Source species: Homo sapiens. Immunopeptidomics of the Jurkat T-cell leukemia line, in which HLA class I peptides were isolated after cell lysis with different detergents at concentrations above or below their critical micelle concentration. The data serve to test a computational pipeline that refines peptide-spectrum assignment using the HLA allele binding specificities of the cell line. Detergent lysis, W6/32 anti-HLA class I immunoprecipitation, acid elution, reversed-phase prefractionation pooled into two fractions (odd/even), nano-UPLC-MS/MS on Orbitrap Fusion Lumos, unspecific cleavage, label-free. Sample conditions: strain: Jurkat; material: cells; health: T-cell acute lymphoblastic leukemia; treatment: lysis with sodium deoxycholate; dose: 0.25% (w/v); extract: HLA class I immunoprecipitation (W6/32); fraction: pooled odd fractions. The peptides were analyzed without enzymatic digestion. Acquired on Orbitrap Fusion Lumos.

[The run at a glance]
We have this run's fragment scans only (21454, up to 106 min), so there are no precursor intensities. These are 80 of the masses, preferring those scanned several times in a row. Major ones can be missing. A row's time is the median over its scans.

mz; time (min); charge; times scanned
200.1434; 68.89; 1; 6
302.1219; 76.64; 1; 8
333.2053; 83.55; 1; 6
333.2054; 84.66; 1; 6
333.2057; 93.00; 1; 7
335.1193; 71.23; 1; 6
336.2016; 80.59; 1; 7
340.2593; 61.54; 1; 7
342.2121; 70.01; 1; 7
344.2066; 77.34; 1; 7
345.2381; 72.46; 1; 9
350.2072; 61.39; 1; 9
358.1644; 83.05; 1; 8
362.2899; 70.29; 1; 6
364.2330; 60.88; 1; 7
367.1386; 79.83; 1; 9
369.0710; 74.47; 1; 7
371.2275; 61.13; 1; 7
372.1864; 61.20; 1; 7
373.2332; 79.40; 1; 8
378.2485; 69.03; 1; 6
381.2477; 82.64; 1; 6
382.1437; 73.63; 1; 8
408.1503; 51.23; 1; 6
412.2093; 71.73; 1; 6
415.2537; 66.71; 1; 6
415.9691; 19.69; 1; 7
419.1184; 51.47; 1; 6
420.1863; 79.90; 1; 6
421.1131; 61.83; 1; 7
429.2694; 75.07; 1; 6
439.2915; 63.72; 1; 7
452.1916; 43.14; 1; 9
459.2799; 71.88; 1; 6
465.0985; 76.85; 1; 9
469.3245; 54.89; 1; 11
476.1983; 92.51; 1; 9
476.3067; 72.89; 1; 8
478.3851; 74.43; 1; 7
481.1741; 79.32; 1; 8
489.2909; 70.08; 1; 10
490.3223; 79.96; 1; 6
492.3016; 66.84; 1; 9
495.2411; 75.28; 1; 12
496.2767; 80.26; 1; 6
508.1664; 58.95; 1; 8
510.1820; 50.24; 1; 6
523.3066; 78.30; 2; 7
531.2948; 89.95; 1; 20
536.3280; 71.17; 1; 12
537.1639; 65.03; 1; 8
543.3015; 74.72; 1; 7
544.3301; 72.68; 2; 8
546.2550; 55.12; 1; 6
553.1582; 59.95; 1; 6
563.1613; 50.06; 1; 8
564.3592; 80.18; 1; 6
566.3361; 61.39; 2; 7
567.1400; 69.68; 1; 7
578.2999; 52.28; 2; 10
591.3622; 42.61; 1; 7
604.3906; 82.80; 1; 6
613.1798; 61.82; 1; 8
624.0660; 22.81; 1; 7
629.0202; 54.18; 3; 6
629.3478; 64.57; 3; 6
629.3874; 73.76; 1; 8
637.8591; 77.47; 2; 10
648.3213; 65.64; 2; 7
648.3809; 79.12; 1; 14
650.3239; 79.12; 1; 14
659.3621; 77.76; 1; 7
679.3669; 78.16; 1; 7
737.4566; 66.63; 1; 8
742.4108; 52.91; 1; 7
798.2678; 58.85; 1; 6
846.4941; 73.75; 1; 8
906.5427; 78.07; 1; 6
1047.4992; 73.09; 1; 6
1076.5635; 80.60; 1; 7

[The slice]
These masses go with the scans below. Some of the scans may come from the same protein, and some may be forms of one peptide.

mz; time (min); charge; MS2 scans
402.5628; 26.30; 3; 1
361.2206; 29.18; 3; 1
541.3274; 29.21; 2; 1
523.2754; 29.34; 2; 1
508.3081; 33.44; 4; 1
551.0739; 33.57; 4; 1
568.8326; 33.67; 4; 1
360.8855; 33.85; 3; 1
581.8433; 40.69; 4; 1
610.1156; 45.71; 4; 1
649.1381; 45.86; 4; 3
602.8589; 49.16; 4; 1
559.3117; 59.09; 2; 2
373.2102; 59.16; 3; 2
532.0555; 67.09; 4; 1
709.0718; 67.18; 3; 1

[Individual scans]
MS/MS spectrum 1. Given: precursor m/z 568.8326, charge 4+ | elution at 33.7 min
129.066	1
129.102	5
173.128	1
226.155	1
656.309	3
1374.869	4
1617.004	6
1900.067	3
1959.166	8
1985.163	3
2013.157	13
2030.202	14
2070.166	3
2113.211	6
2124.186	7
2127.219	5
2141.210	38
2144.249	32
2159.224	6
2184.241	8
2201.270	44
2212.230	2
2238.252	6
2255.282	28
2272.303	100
Proposed peptide: AGNAARDNKKTRIIPRHLQL
Est. probability: 0.90
Source protein: Histone H2A type 1 (H2AC11, P0C0S8) (or a close relative)
Matched peaks: 1374.869 y11; 1617.004 y13; 1959.166 y16; 2030.202 y17; 2144.249 y18; 2201.270 y19; 129.066 b2; 656.309 b7; 1900.067 b17; 2013.157 b18; 2141.210 b19; 2127.219 y18-NH3; 2184.241 y19-NH3; 2124.186 b19-NH3; 1985.163 a18; 2113.211 a19; 2272.303 precursor

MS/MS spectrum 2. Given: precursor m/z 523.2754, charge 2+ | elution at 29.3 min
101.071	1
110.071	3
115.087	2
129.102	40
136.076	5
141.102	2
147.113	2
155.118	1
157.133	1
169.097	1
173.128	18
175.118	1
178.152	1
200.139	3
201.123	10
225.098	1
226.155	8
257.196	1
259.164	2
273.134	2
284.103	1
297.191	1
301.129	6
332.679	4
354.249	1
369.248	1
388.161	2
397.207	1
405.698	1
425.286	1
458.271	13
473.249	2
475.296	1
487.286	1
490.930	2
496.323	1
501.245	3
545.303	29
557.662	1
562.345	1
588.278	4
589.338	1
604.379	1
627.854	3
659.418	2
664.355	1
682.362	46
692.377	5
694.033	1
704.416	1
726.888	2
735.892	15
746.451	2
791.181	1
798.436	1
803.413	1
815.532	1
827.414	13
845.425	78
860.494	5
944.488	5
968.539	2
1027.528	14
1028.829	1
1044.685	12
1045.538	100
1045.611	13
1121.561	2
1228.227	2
Proposed peptide: TVYHSPVSR
Est. probability: 0.99
Source protein: Protein regulator of cytokinesis 1 (PRC1, O43663)
Matched peaks: 175.118 y1; 458.271 y4; 545.303 y5; 682.362 y6; 845.425 y7; 944.488 y8; 201.123 b2; 501.245 b4; 588.278 b5; 664.355 y6-H2O; 332.679 y6-H2O²⁺; 827.414 y7-H2O; 173.128 a2; 473.249 a4; 1045.538 precursor; 225.098 int HS; 273.134 int YH-CO; 301.129 int YH; 388.161 int YHS; 110.071 imm(H); 136.076 imm(Y)

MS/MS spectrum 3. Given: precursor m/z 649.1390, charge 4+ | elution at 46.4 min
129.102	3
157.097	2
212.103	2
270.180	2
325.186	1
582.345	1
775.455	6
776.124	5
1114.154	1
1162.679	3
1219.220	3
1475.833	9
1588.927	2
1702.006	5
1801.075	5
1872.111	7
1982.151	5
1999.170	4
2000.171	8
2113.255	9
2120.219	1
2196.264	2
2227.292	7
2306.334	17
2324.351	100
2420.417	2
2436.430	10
Proposed peptide: GVLPNIQAVLLPKKTESHHKAKGK
Est. probability: 0.90
Source protein: Histone H2A type 1 (H2AC11, P0C0S8) (or a close relative)
Matched peaks: 1475.833 y13; 1588.927 y14; 1801.075 y16; 1872.111 y17; 2000.171 y18; 2113.255 y19; 2227.292 y20; 1114.154 y20²⁺; 2324.351 y21; 1162.679 y21²⁺; 775.455 y21³⁺; 1219.220 y22²⁺; 157.097 b2; 270.180 b3; 1982.151 y18-H2O; 2306.334 y21-H2O; 2420.417 y22-NH3; 129.102 a2; 212.103 int PN; 325.186 int LPN

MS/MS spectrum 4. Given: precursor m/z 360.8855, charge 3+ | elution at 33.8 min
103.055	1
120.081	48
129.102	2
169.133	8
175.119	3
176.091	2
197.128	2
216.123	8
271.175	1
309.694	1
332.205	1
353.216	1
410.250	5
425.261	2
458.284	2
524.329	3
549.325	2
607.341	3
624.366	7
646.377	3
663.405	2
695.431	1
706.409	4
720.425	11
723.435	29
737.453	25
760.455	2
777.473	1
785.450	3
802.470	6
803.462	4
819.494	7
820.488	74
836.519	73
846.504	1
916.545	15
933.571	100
Proposed peptide: FPVGRVHRL
Est. probability: 0.99
Source protein: Histone H2A type 1 (H2AC11, P0C0S8) (or a close relative)
Matched peaks: 425.261 y3; 524.329 y4; 737.453 y6; 836.519 y7; 933.571 y8; 271.175 y2-NH3; 663.405 y5-NH3; 332.205 y5-NH3²⁺; 720.425 y6-NH3; 819.494 y7-NH3; 410.250 y7-NH3²⁺; 916.545 y8-NH3; 169.133 int PV-CO; 197.128 int PV; 646.377 int PVGRVH; 120.081 imm(F)

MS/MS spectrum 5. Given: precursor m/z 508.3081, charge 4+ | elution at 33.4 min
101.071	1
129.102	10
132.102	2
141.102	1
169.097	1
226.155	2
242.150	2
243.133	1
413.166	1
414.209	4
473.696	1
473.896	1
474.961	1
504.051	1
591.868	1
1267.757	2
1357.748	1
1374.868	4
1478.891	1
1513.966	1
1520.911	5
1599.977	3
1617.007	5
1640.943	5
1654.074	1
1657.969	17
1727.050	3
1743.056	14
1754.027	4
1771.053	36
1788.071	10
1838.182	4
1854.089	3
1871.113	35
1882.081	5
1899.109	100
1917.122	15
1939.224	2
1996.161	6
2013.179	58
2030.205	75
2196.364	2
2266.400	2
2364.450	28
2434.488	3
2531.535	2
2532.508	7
Relative to scan 1, the neutral mass is about 242.10 Da lighter. The peaks in common include that scan's y11 and y13. Shifted by that mass: that scan's b7 to 414.209 (b4 here), b17 to 1657.969 (b14 here), b18 to 1771.053 (b15 here), b19 to 1899.109 (b16 here).
Proposed peptide: AARDNKKTRIIPRHLQL
Est. probability: 0.90
Source protein: Histone H2A type 1 (H2AC11, P0C0S8) (or a close relative)
Matched peaks: 132.102 y1; 1374.868 y11; 1617.007 y13; 414.209 b4; 1267.757 b11; 1520.911 b13; 1657.969 b14; 1771.053 b15; 1899.109 b16; 242.150 y2-H2O; 243.133 y2-NH3; 1599.977 y13-NH3; 1871.113 y15-NH3; 1640.943 b14-NH3; 1754.027 b15-NH3; 1882.081 b16-NH3; 1743.056 a15; 504.051 precursor-NH3⁴⁺; 2030.205 precursor; 101.071 imm(Q)

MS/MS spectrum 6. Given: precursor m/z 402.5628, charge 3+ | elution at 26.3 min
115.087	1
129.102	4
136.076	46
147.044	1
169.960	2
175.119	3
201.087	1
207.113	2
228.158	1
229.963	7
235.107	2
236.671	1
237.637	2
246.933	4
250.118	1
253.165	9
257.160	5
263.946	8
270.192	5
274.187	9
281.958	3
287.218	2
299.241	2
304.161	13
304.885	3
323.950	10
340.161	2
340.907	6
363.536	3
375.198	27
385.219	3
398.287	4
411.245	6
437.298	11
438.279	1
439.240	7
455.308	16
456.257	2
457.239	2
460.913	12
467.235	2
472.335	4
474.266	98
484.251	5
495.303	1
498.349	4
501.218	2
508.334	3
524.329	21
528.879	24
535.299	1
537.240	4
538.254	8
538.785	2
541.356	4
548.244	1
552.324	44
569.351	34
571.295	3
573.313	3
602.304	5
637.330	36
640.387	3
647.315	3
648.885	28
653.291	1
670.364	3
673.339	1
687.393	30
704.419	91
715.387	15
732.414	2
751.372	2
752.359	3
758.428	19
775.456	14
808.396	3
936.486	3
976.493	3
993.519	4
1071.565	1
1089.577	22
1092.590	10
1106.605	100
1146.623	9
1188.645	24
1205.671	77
Proposed peptide: LRKGNYAERV
Est. probability: 0.99
Source protein: Histone H2A type 1 (H2AC11, P0C0S8) (or a close relative)
Matched peaks: 274.187 y2; 474.266 y4; 237.637 y4²⁺; 637.330 y5; 751.372 y6; 808.396 y7; 936.486 y8; 1092.590 y9; 270.192 b2; 398.287 b3; 455.308 b4; 228.158 b4²⁺; 569.351 b5; 732.414 b6; 257.160 y2-NH3; 385.219 y3-H2O; 456.257 y4-H2O; 457.239 y4-NH3; 253.165 b2-NH3; 437.298 b4-H2O; 438.279 b4-NH3; 552.324 b5-NH3; 715.387 b6-NH3; 1071.565 b9-NH3; 541.356 a5; 704.419 a6; 1205.671 precursor; 136.076 imm(Y)

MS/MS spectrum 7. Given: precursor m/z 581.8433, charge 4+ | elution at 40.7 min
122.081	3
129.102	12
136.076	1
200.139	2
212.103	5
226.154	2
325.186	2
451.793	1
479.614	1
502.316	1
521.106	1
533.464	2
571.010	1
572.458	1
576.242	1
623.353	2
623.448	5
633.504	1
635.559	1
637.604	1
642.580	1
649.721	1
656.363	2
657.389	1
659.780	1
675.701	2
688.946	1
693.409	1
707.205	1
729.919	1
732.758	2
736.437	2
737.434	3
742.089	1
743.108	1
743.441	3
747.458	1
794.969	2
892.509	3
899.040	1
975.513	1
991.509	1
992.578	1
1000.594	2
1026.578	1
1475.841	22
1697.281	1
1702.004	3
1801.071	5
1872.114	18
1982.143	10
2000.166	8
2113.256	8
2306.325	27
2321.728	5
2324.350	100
Compared with scan 3, this peptide measures about 269.18 Da lighter. The peaks in common include scan 3's y13, y16, y17, y18 and y19.
Proposed peptide: PNIQAVLLPKKTESHHKAKGK
Est. probability: 0.90
Source protein: Histone H2A type 1 (H2AC11, P0C0S8) (or a close relative)
Matched peaks: 892.509 y8; 1475.841 y13; 794.969 y14²⁺; 1702.004 y15; 1801.071 y16; 1872.114 y17; 2000.166 y18; 1000.594 y18²⁺; 2113.256 y19; 743.108 y20³⁺; 212.103 b2; 325.186 b3; 623.353 b6; 736.437 b7; 129.102 y1-H2O; 729.919 y13-NH3²⁺; 1982.143 y18-H2O; 2324.350 precursor; 743.441 y20³⁺+i

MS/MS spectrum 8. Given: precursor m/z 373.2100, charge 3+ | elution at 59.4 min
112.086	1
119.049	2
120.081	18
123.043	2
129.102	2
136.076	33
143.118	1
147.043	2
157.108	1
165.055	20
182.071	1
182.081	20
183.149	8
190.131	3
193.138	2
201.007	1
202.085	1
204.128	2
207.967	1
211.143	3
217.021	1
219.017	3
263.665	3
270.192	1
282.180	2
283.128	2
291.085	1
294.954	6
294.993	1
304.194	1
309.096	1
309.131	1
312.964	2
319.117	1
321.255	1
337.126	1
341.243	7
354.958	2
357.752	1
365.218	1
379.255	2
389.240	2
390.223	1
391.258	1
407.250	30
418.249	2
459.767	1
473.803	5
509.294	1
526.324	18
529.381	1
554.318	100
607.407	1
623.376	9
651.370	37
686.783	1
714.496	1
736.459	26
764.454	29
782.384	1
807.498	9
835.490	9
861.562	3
Proposed peptide: RIHFPLATY
Est. probability: 0.99
Source protein: Tubulin alpha-1A chain (TUBA1A, Q71U36) (or a close relative)
Matched peaks: 182.081 y1; 283.128 y2; 270.192 b2; 407.250 b3; 204.128 b3²⁺; 554.318 b4; 651.370 b5; 764.454 b6; 835.490 b7; 418.249 b7²⁺; 389.240 b3-H2O; 390.223 b3-NH3; 459.767 b8-H2O²⁺; 379.255 a3; 526.324 a4; 623.376 a5; 736.459 a6; 807.498 a7; 183.149 int PL-CO; 211.143 int PL; 282.180 int PLA; 112.086 imm(R-NH3); 120.081 imm(F); 136.076 imm(Y)

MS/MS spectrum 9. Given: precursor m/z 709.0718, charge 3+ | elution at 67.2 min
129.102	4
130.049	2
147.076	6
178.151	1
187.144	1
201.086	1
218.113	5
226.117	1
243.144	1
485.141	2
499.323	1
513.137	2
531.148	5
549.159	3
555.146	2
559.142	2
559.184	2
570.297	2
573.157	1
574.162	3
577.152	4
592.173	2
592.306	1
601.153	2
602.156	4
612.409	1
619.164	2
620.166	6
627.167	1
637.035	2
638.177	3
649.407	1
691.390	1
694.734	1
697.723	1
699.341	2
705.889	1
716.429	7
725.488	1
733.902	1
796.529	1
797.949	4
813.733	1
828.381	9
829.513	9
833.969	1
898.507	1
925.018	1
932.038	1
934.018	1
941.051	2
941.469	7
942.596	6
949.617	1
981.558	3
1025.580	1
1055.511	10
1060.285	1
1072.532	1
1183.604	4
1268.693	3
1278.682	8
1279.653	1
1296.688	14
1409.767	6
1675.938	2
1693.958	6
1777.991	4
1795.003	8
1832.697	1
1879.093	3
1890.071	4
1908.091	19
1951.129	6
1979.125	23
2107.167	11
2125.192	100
Proposed peptide: AIRNDEELNKLLGKVTIAQ
Est. probability: 0.99
Source protein: Histone H2A type 1 (H2AC11, P0C0S8) (or a close relative)
Matched peaks: 147.076 y1; 218.113 y2; 716.429 y7; 829.513 y8; 942.596 y9; 649.407 y12²⁺; 570.297 b5; 699.341 b6; 828.381 b7; 941.469 b8; 1055.511 b9; 1183.604 b10; 592.306 b10²⁺; 1296.688 b11; 1409.767 b12; 733.902 b13²⁺; 797.949 b14²⁺; 1693.958 b15; 1795.003 b16; 1908.091 b17; 1979.125 b18; 130.049 y1-NH3; 201.086 y2-NH3; 1278.682 b11-H2O; 1279.653 b11-NH3; 1675.938 b15-H2O; 1777.991 b16-NH3; 1890.071 b17-H2O; 981.558 b18-NH3²⁺; 1268.693 a11; 1951.129 a18; 2125.192 precursor; 243.144 int NK

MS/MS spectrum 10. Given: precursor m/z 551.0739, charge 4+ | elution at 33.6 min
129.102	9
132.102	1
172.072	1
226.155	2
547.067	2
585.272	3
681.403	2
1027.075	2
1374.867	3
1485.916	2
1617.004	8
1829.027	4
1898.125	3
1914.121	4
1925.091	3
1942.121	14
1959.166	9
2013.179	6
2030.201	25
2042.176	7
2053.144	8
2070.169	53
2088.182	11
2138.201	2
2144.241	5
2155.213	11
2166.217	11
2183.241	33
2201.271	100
Against scan 1, this peptide measures about 71.03 Da lighter. Recurring here: that scan's y11, y13, y16, y17 and y18. Shifted by that mass: scan 1's b7 to 585.272 (b6 here), b17 to 1829.027 (b16 here), b18 to 1942.121 (b17 here), b19 to 2070.169 (b18 here).
Proposed peptide: GNAARDNKKTRIIPRHLQL
Est. probability: 0.90
Source protein: Histone H2A type 1 (H2AC11, P0C0S8) (or a close relative)
Matched peaks: 132.102 y1; 1374.867 y11; 1617.004 y13; 1959.166 y16; 2030.201 y17; 2144.241 y18; 172.072 b2; 585.272 b6; 1829.027 b16; 1942.121 b17; 2070.169 b18; 2013.179 y17-NH3; 1925.091 b17-NH3; 2053.144 b18-NH3; 1027.075 b18-NH3²⁺; 1914.121 a17; 2042.176 a18; 2201.271 precursor

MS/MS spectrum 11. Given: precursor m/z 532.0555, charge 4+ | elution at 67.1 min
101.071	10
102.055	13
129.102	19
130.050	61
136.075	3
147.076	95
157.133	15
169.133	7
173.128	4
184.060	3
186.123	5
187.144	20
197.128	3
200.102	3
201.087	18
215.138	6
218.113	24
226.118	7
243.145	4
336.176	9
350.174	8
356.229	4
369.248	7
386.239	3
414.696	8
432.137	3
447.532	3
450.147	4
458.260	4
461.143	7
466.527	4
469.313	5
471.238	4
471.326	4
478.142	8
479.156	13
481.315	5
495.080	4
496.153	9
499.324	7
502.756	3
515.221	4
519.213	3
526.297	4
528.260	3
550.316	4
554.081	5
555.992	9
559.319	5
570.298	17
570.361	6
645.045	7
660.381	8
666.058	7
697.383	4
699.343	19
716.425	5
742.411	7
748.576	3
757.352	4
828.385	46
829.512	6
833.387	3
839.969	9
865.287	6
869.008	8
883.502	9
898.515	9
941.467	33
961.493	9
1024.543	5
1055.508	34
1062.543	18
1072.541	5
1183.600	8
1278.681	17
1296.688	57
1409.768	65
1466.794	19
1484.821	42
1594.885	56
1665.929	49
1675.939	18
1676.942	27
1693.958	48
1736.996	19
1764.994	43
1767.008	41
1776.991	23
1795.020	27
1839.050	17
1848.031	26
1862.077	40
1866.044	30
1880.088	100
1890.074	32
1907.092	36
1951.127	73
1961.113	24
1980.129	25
Same neutral mass as scan 9, at another charge and at about the same time. Recurring here: scan 9's b11, b12, b15, b16, y1, y2, y7 and y8.
Proposed peptide: AIRNDEELNKLLGKVTIAQ
Est. probability: 0.99
Source protein: Histone H2A type 1 (H2AC11, P0C0S8) (or a close relative)
Matched peaks: 147.076 y1; 218.113 y2; 716.425 y7; 829.512 y8; 570.298 b5; 699.343 b6; 350.174 b6²⁺; 828.385 b7; 414.696 b7²⁺; 941.467 b8; 471.238 b8²⁺; 1055.508 b9; 528.260 b9²⁺; 1183.600 b10; 1296.688 b11; 1409.768 b12; 1466.794 b13; 1594.885 b14; 1693.958 b15; 1795.020 b16; 660.381 b18³⁺; 130.050 y1-NH3; 200.102 y2-H2O; 201.087 y2-NH3; 1278.681 b11-H2O; 1675.939 b15-H2O; 1676.942 b15-NH3; 1776.991 b16-H2O; 1890.074 b17-H2O; 1961.113 b18-H2O; 157.133 a2; 1767.008 a16; 186.123 int GK; 187.144 int TI-CO; 197.128 int TI-H2O; 215.138 int TI; 243.145 int NK; 356.229 int LNK; 386.239 int GKVT; 469.313 int LNKL; 515.221 int RNDE; 101.071 imm(Q); 102.055 imm(E)

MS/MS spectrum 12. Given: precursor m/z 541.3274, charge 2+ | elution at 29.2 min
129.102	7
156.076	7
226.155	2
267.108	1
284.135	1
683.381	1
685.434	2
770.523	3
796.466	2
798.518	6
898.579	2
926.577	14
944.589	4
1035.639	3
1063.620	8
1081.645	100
Proposed peptide: SVKRTLLQH
Est. probability: 0.45
Runners-up: IRSSKLIQH - 0.20; RLSSKLIQH - 0.15; none of these - 0.20
Matched peaks under the best match: 156.076 y1; 284.135 y2; 685.434 b6; 798.518 b7; 926.577 b8; 267.108 y2-NH3; 770.523 a7; 898.579 a8; 1081.645 precursor

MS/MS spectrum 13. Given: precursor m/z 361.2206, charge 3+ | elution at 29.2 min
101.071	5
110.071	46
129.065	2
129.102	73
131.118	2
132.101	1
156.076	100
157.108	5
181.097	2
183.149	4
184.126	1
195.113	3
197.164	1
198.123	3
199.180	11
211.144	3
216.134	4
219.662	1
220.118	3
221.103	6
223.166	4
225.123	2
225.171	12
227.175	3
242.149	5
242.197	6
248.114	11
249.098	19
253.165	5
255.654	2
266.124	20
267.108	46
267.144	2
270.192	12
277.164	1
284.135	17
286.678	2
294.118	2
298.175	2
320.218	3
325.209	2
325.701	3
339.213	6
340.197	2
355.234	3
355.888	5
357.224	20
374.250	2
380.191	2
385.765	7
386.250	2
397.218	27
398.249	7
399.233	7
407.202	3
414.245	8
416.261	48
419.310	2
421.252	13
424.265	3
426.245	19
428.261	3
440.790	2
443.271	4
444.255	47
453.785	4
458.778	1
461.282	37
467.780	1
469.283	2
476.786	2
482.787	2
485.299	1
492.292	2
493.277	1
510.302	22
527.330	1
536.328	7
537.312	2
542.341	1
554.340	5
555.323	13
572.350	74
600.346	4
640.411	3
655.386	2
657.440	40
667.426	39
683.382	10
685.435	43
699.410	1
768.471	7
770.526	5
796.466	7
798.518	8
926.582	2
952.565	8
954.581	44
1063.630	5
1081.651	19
Proposed peptide: RLSSKLIQH
Est. probability: 0.90
Runners-up: IRSSKLIQH - 0.05
Source protein: Zinc finger protein 7 (ZNF7, P17097)
Matched peaks under the best match: 156.076 y1; 284.135 y2; 397.218 y3; 510.302 y4; 255.654 y4²⁺; 270.192 b2; 357.224 b3; 444.255 b4; 572.350 b5; 286.678 b5²⁺; 685.435 b6; 798.518 b7; 926.582 b8; 266.124 y2-H2O; 267.108 y2-NH3; 380.191 y3-NH3; 492.292 y4-H2O; 493.277 y4-NH3; 253.165 b2-NH3; 339.213 b3-H2O; 340.197 b3-NH3; 426.245 b4-H2O; 554.340 b5-H2O; 555.323 b5-NH3; 667.426 b6-H2O; 242.197 a2; 416.261 a4; 657.440 a6; 770.526 a7; 1081.651 precursor; 198.123 int SK-H2O; 199.180 int LI-CO; 216.134 int SK; 227.175 int LI; 242.149 int IQ; 355.234 int LIQ; 101.071 imm(Q); 110.071 imm(H)

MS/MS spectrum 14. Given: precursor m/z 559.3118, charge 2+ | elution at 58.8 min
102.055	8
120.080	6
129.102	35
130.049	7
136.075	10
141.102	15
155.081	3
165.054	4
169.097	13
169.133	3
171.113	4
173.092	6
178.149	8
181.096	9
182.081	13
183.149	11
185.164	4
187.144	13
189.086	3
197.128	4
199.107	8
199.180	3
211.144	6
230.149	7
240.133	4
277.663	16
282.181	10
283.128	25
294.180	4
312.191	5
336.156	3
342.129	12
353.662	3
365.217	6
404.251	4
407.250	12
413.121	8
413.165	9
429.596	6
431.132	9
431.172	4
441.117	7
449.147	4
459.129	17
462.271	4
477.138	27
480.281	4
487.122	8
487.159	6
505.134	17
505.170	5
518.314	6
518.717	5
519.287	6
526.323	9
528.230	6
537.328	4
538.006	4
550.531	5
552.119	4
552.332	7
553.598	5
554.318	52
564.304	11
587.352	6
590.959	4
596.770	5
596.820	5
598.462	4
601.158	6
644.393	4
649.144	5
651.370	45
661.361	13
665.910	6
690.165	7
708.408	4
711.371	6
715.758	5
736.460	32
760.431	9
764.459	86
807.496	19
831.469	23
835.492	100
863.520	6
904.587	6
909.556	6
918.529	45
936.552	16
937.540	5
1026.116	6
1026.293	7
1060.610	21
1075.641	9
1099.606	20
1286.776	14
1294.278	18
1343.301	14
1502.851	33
Same neutral mass as scan 8, in a different charge state. The peaks in common include scan 8's b3, b4, b5, b6, b7, y1 and y2.
Proposed peptide: RIHFPLATY
Est. probability: 0.99
Source protein: Tubulin alpha-1A chain (TUBA1A, Q71U36) (or a close relative)
Matched peaks: 182.081 y1; 283.128 y2; 564.304 y5; 711.371 y6; 407.250 b3; 554.318 b4; 277.663 b4²⁺; 651.370 b5; 764.459 b6; 835.492 b7; 336.156 y3-H2O; 918.529 b8-H2O; 526.323 a4; 736.460 a6; 807.496 a7; 282.181 int PLA; 120.080 imm(F); 136.075 imm(Y)

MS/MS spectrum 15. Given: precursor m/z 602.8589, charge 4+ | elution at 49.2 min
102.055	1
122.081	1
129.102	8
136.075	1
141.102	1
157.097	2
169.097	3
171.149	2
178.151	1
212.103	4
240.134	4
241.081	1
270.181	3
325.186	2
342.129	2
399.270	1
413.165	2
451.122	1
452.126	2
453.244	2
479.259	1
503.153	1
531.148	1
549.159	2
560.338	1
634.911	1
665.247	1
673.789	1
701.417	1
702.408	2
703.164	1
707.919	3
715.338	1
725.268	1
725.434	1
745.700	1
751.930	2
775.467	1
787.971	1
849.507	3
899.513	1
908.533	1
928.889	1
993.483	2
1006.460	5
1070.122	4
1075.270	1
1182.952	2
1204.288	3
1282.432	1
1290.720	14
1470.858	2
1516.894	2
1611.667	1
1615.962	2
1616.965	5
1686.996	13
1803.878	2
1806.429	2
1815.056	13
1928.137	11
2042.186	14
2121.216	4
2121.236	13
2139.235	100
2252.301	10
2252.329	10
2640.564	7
Compared with scan 3, the neutral mass is about 185.12 Da lighter. The peaks in common include scan 3's b2 and b3. Shifted by that mass: scan 3's y13 to 1290.720 (y11 here), y16 to 1615.962 (y14 here), y17 to 1686.996 (y15 here), y18 to 1815.056 (y16 here), y19 to 1928.137 (y17 here).
Proposed peptide: GVLPNIQAVLLPKKTESHHKAK
Est. probability: 0.90
Source protein: Histone H2A type 1 (H2AC11, P0C0S8) (or a close relative)
Matched peaks: 1290.720 y11; 702.408 y12²⁺; 1516.894 y13; 1615.962 y14; 1686.996 y15; 1815.056 y16; 1928.137 y17; 2042.186 y18; 2139.235 y19; 1070.122 y19²⁺; 2252.329 y20; 157.097 b2; 270.181 b3; 899.513 y16-NH3²⁺; 2121.236 y19-H2O; 129.102 a2; 212.103 int PN; 325.186 int LPN; 453.244 int PNIQ; 102.055 imm(E)

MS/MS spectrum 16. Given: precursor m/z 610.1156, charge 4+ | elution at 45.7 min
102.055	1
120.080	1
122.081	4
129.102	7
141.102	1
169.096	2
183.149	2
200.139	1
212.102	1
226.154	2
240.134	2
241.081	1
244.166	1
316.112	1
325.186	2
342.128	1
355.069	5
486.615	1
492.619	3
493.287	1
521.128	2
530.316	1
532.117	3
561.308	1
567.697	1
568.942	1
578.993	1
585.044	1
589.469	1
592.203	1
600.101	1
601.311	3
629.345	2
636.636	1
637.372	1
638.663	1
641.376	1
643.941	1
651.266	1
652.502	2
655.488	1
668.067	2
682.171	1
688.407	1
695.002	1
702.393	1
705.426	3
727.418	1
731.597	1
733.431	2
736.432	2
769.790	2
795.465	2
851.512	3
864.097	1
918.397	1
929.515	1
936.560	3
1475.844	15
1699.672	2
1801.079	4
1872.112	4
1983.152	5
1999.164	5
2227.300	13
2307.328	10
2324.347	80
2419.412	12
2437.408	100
Compared with scan 7, the neutral mass is about 113.09 Da heavier. Recurring here: that scan's y13, y16 and y17. Shifted by that mass, divided by the ion's charge: scan 7's b2 to 325.186 (b3 here), b6 to 736.432 (b7 here), y14²⁺ to 851.512 (y15²⁺ here).
Proposed peptide: LPNIQAVLLPKKTESHHKAKGK
Est. probability: 0.90
Source protein: Histone H2A type 1 (H2AC11, P0C0S8) (or a close relative)
Matched peaks: 1475.844 y13; 492.619 y13³⁺; 530.316 y14³⁺; 851.512 y15²⁺; 1801.079 y16; 1872.112 y17; 936.560 y17²⁺; 2227.300 y20; 2324.347 y21; 325.186 b3; 637.372 b6; 736.432 b7; 129.102 y1-H2O; 1983.152 y18-NH3; 2307.328 y21-NH3; 183.149 a2; 200.139 int KA; 212.102 int PN; 226.154 int PK; 102.055 imm(E)

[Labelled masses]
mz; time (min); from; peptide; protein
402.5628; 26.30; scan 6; LRKGNYAERV; H2AC11 (or a close relative)
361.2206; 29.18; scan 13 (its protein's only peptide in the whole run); RLSSKLIQH; ZNF7 (rests on one peptide)
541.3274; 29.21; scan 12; SVKRTLLQH (only a guess); -
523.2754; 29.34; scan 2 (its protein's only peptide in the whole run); TVYHSPVSR; PRC1 (rests on one peptide)
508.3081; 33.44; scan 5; AARDNKKTRIIPRHLQL; H2AC11 (or a close relative)
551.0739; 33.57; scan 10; GNAARDNKKTRIIPRHLQL; H2AC11 (or a close relative)
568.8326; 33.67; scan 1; AGNAARDNKKTRIIPRHLQL; H2AC11 (or a close relative)
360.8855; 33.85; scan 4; FPVGRVHRL; H2AC11 (or a close relative)
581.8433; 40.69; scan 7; PNIQAVLLPKKTESHHKAKGK; H2AC11 (or a close relative)
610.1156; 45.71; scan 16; LPNIQAVLLPKKTESHHKAKGK; H2AC11 (or a close relative)
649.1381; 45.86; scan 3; GVLPNIQAVLLPKKTESHHKAKGK; H2AC11 (or a close relative)
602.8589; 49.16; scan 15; GVLPNIQAVLLPKKTESHHKAK; H2AC11 (or a close relative)
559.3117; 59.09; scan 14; RIHFPLATY; TUBA1A (or a close relative)
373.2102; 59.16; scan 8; RIHFPLATY; TUBA1A (or a close relative)
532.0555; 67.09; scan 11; AIRNDEELNKLLGKVTIAQ; H2AC11 (or a close relative)
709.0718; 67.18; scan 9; AIRNDEELNKLLGKVTIAQ; H2AC11 (or a close relative)

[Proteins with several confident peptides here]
- Scans 1, 3, 4, 5, 6, 7, 9, 10, 11, 15 and 16: 10 peptides of Histone H2A type 1 (H2AC11, P0C0S8). These scans cover residues 26-44, 67-105 and 107-130 of its 130 residues. Each could also come from a close relative.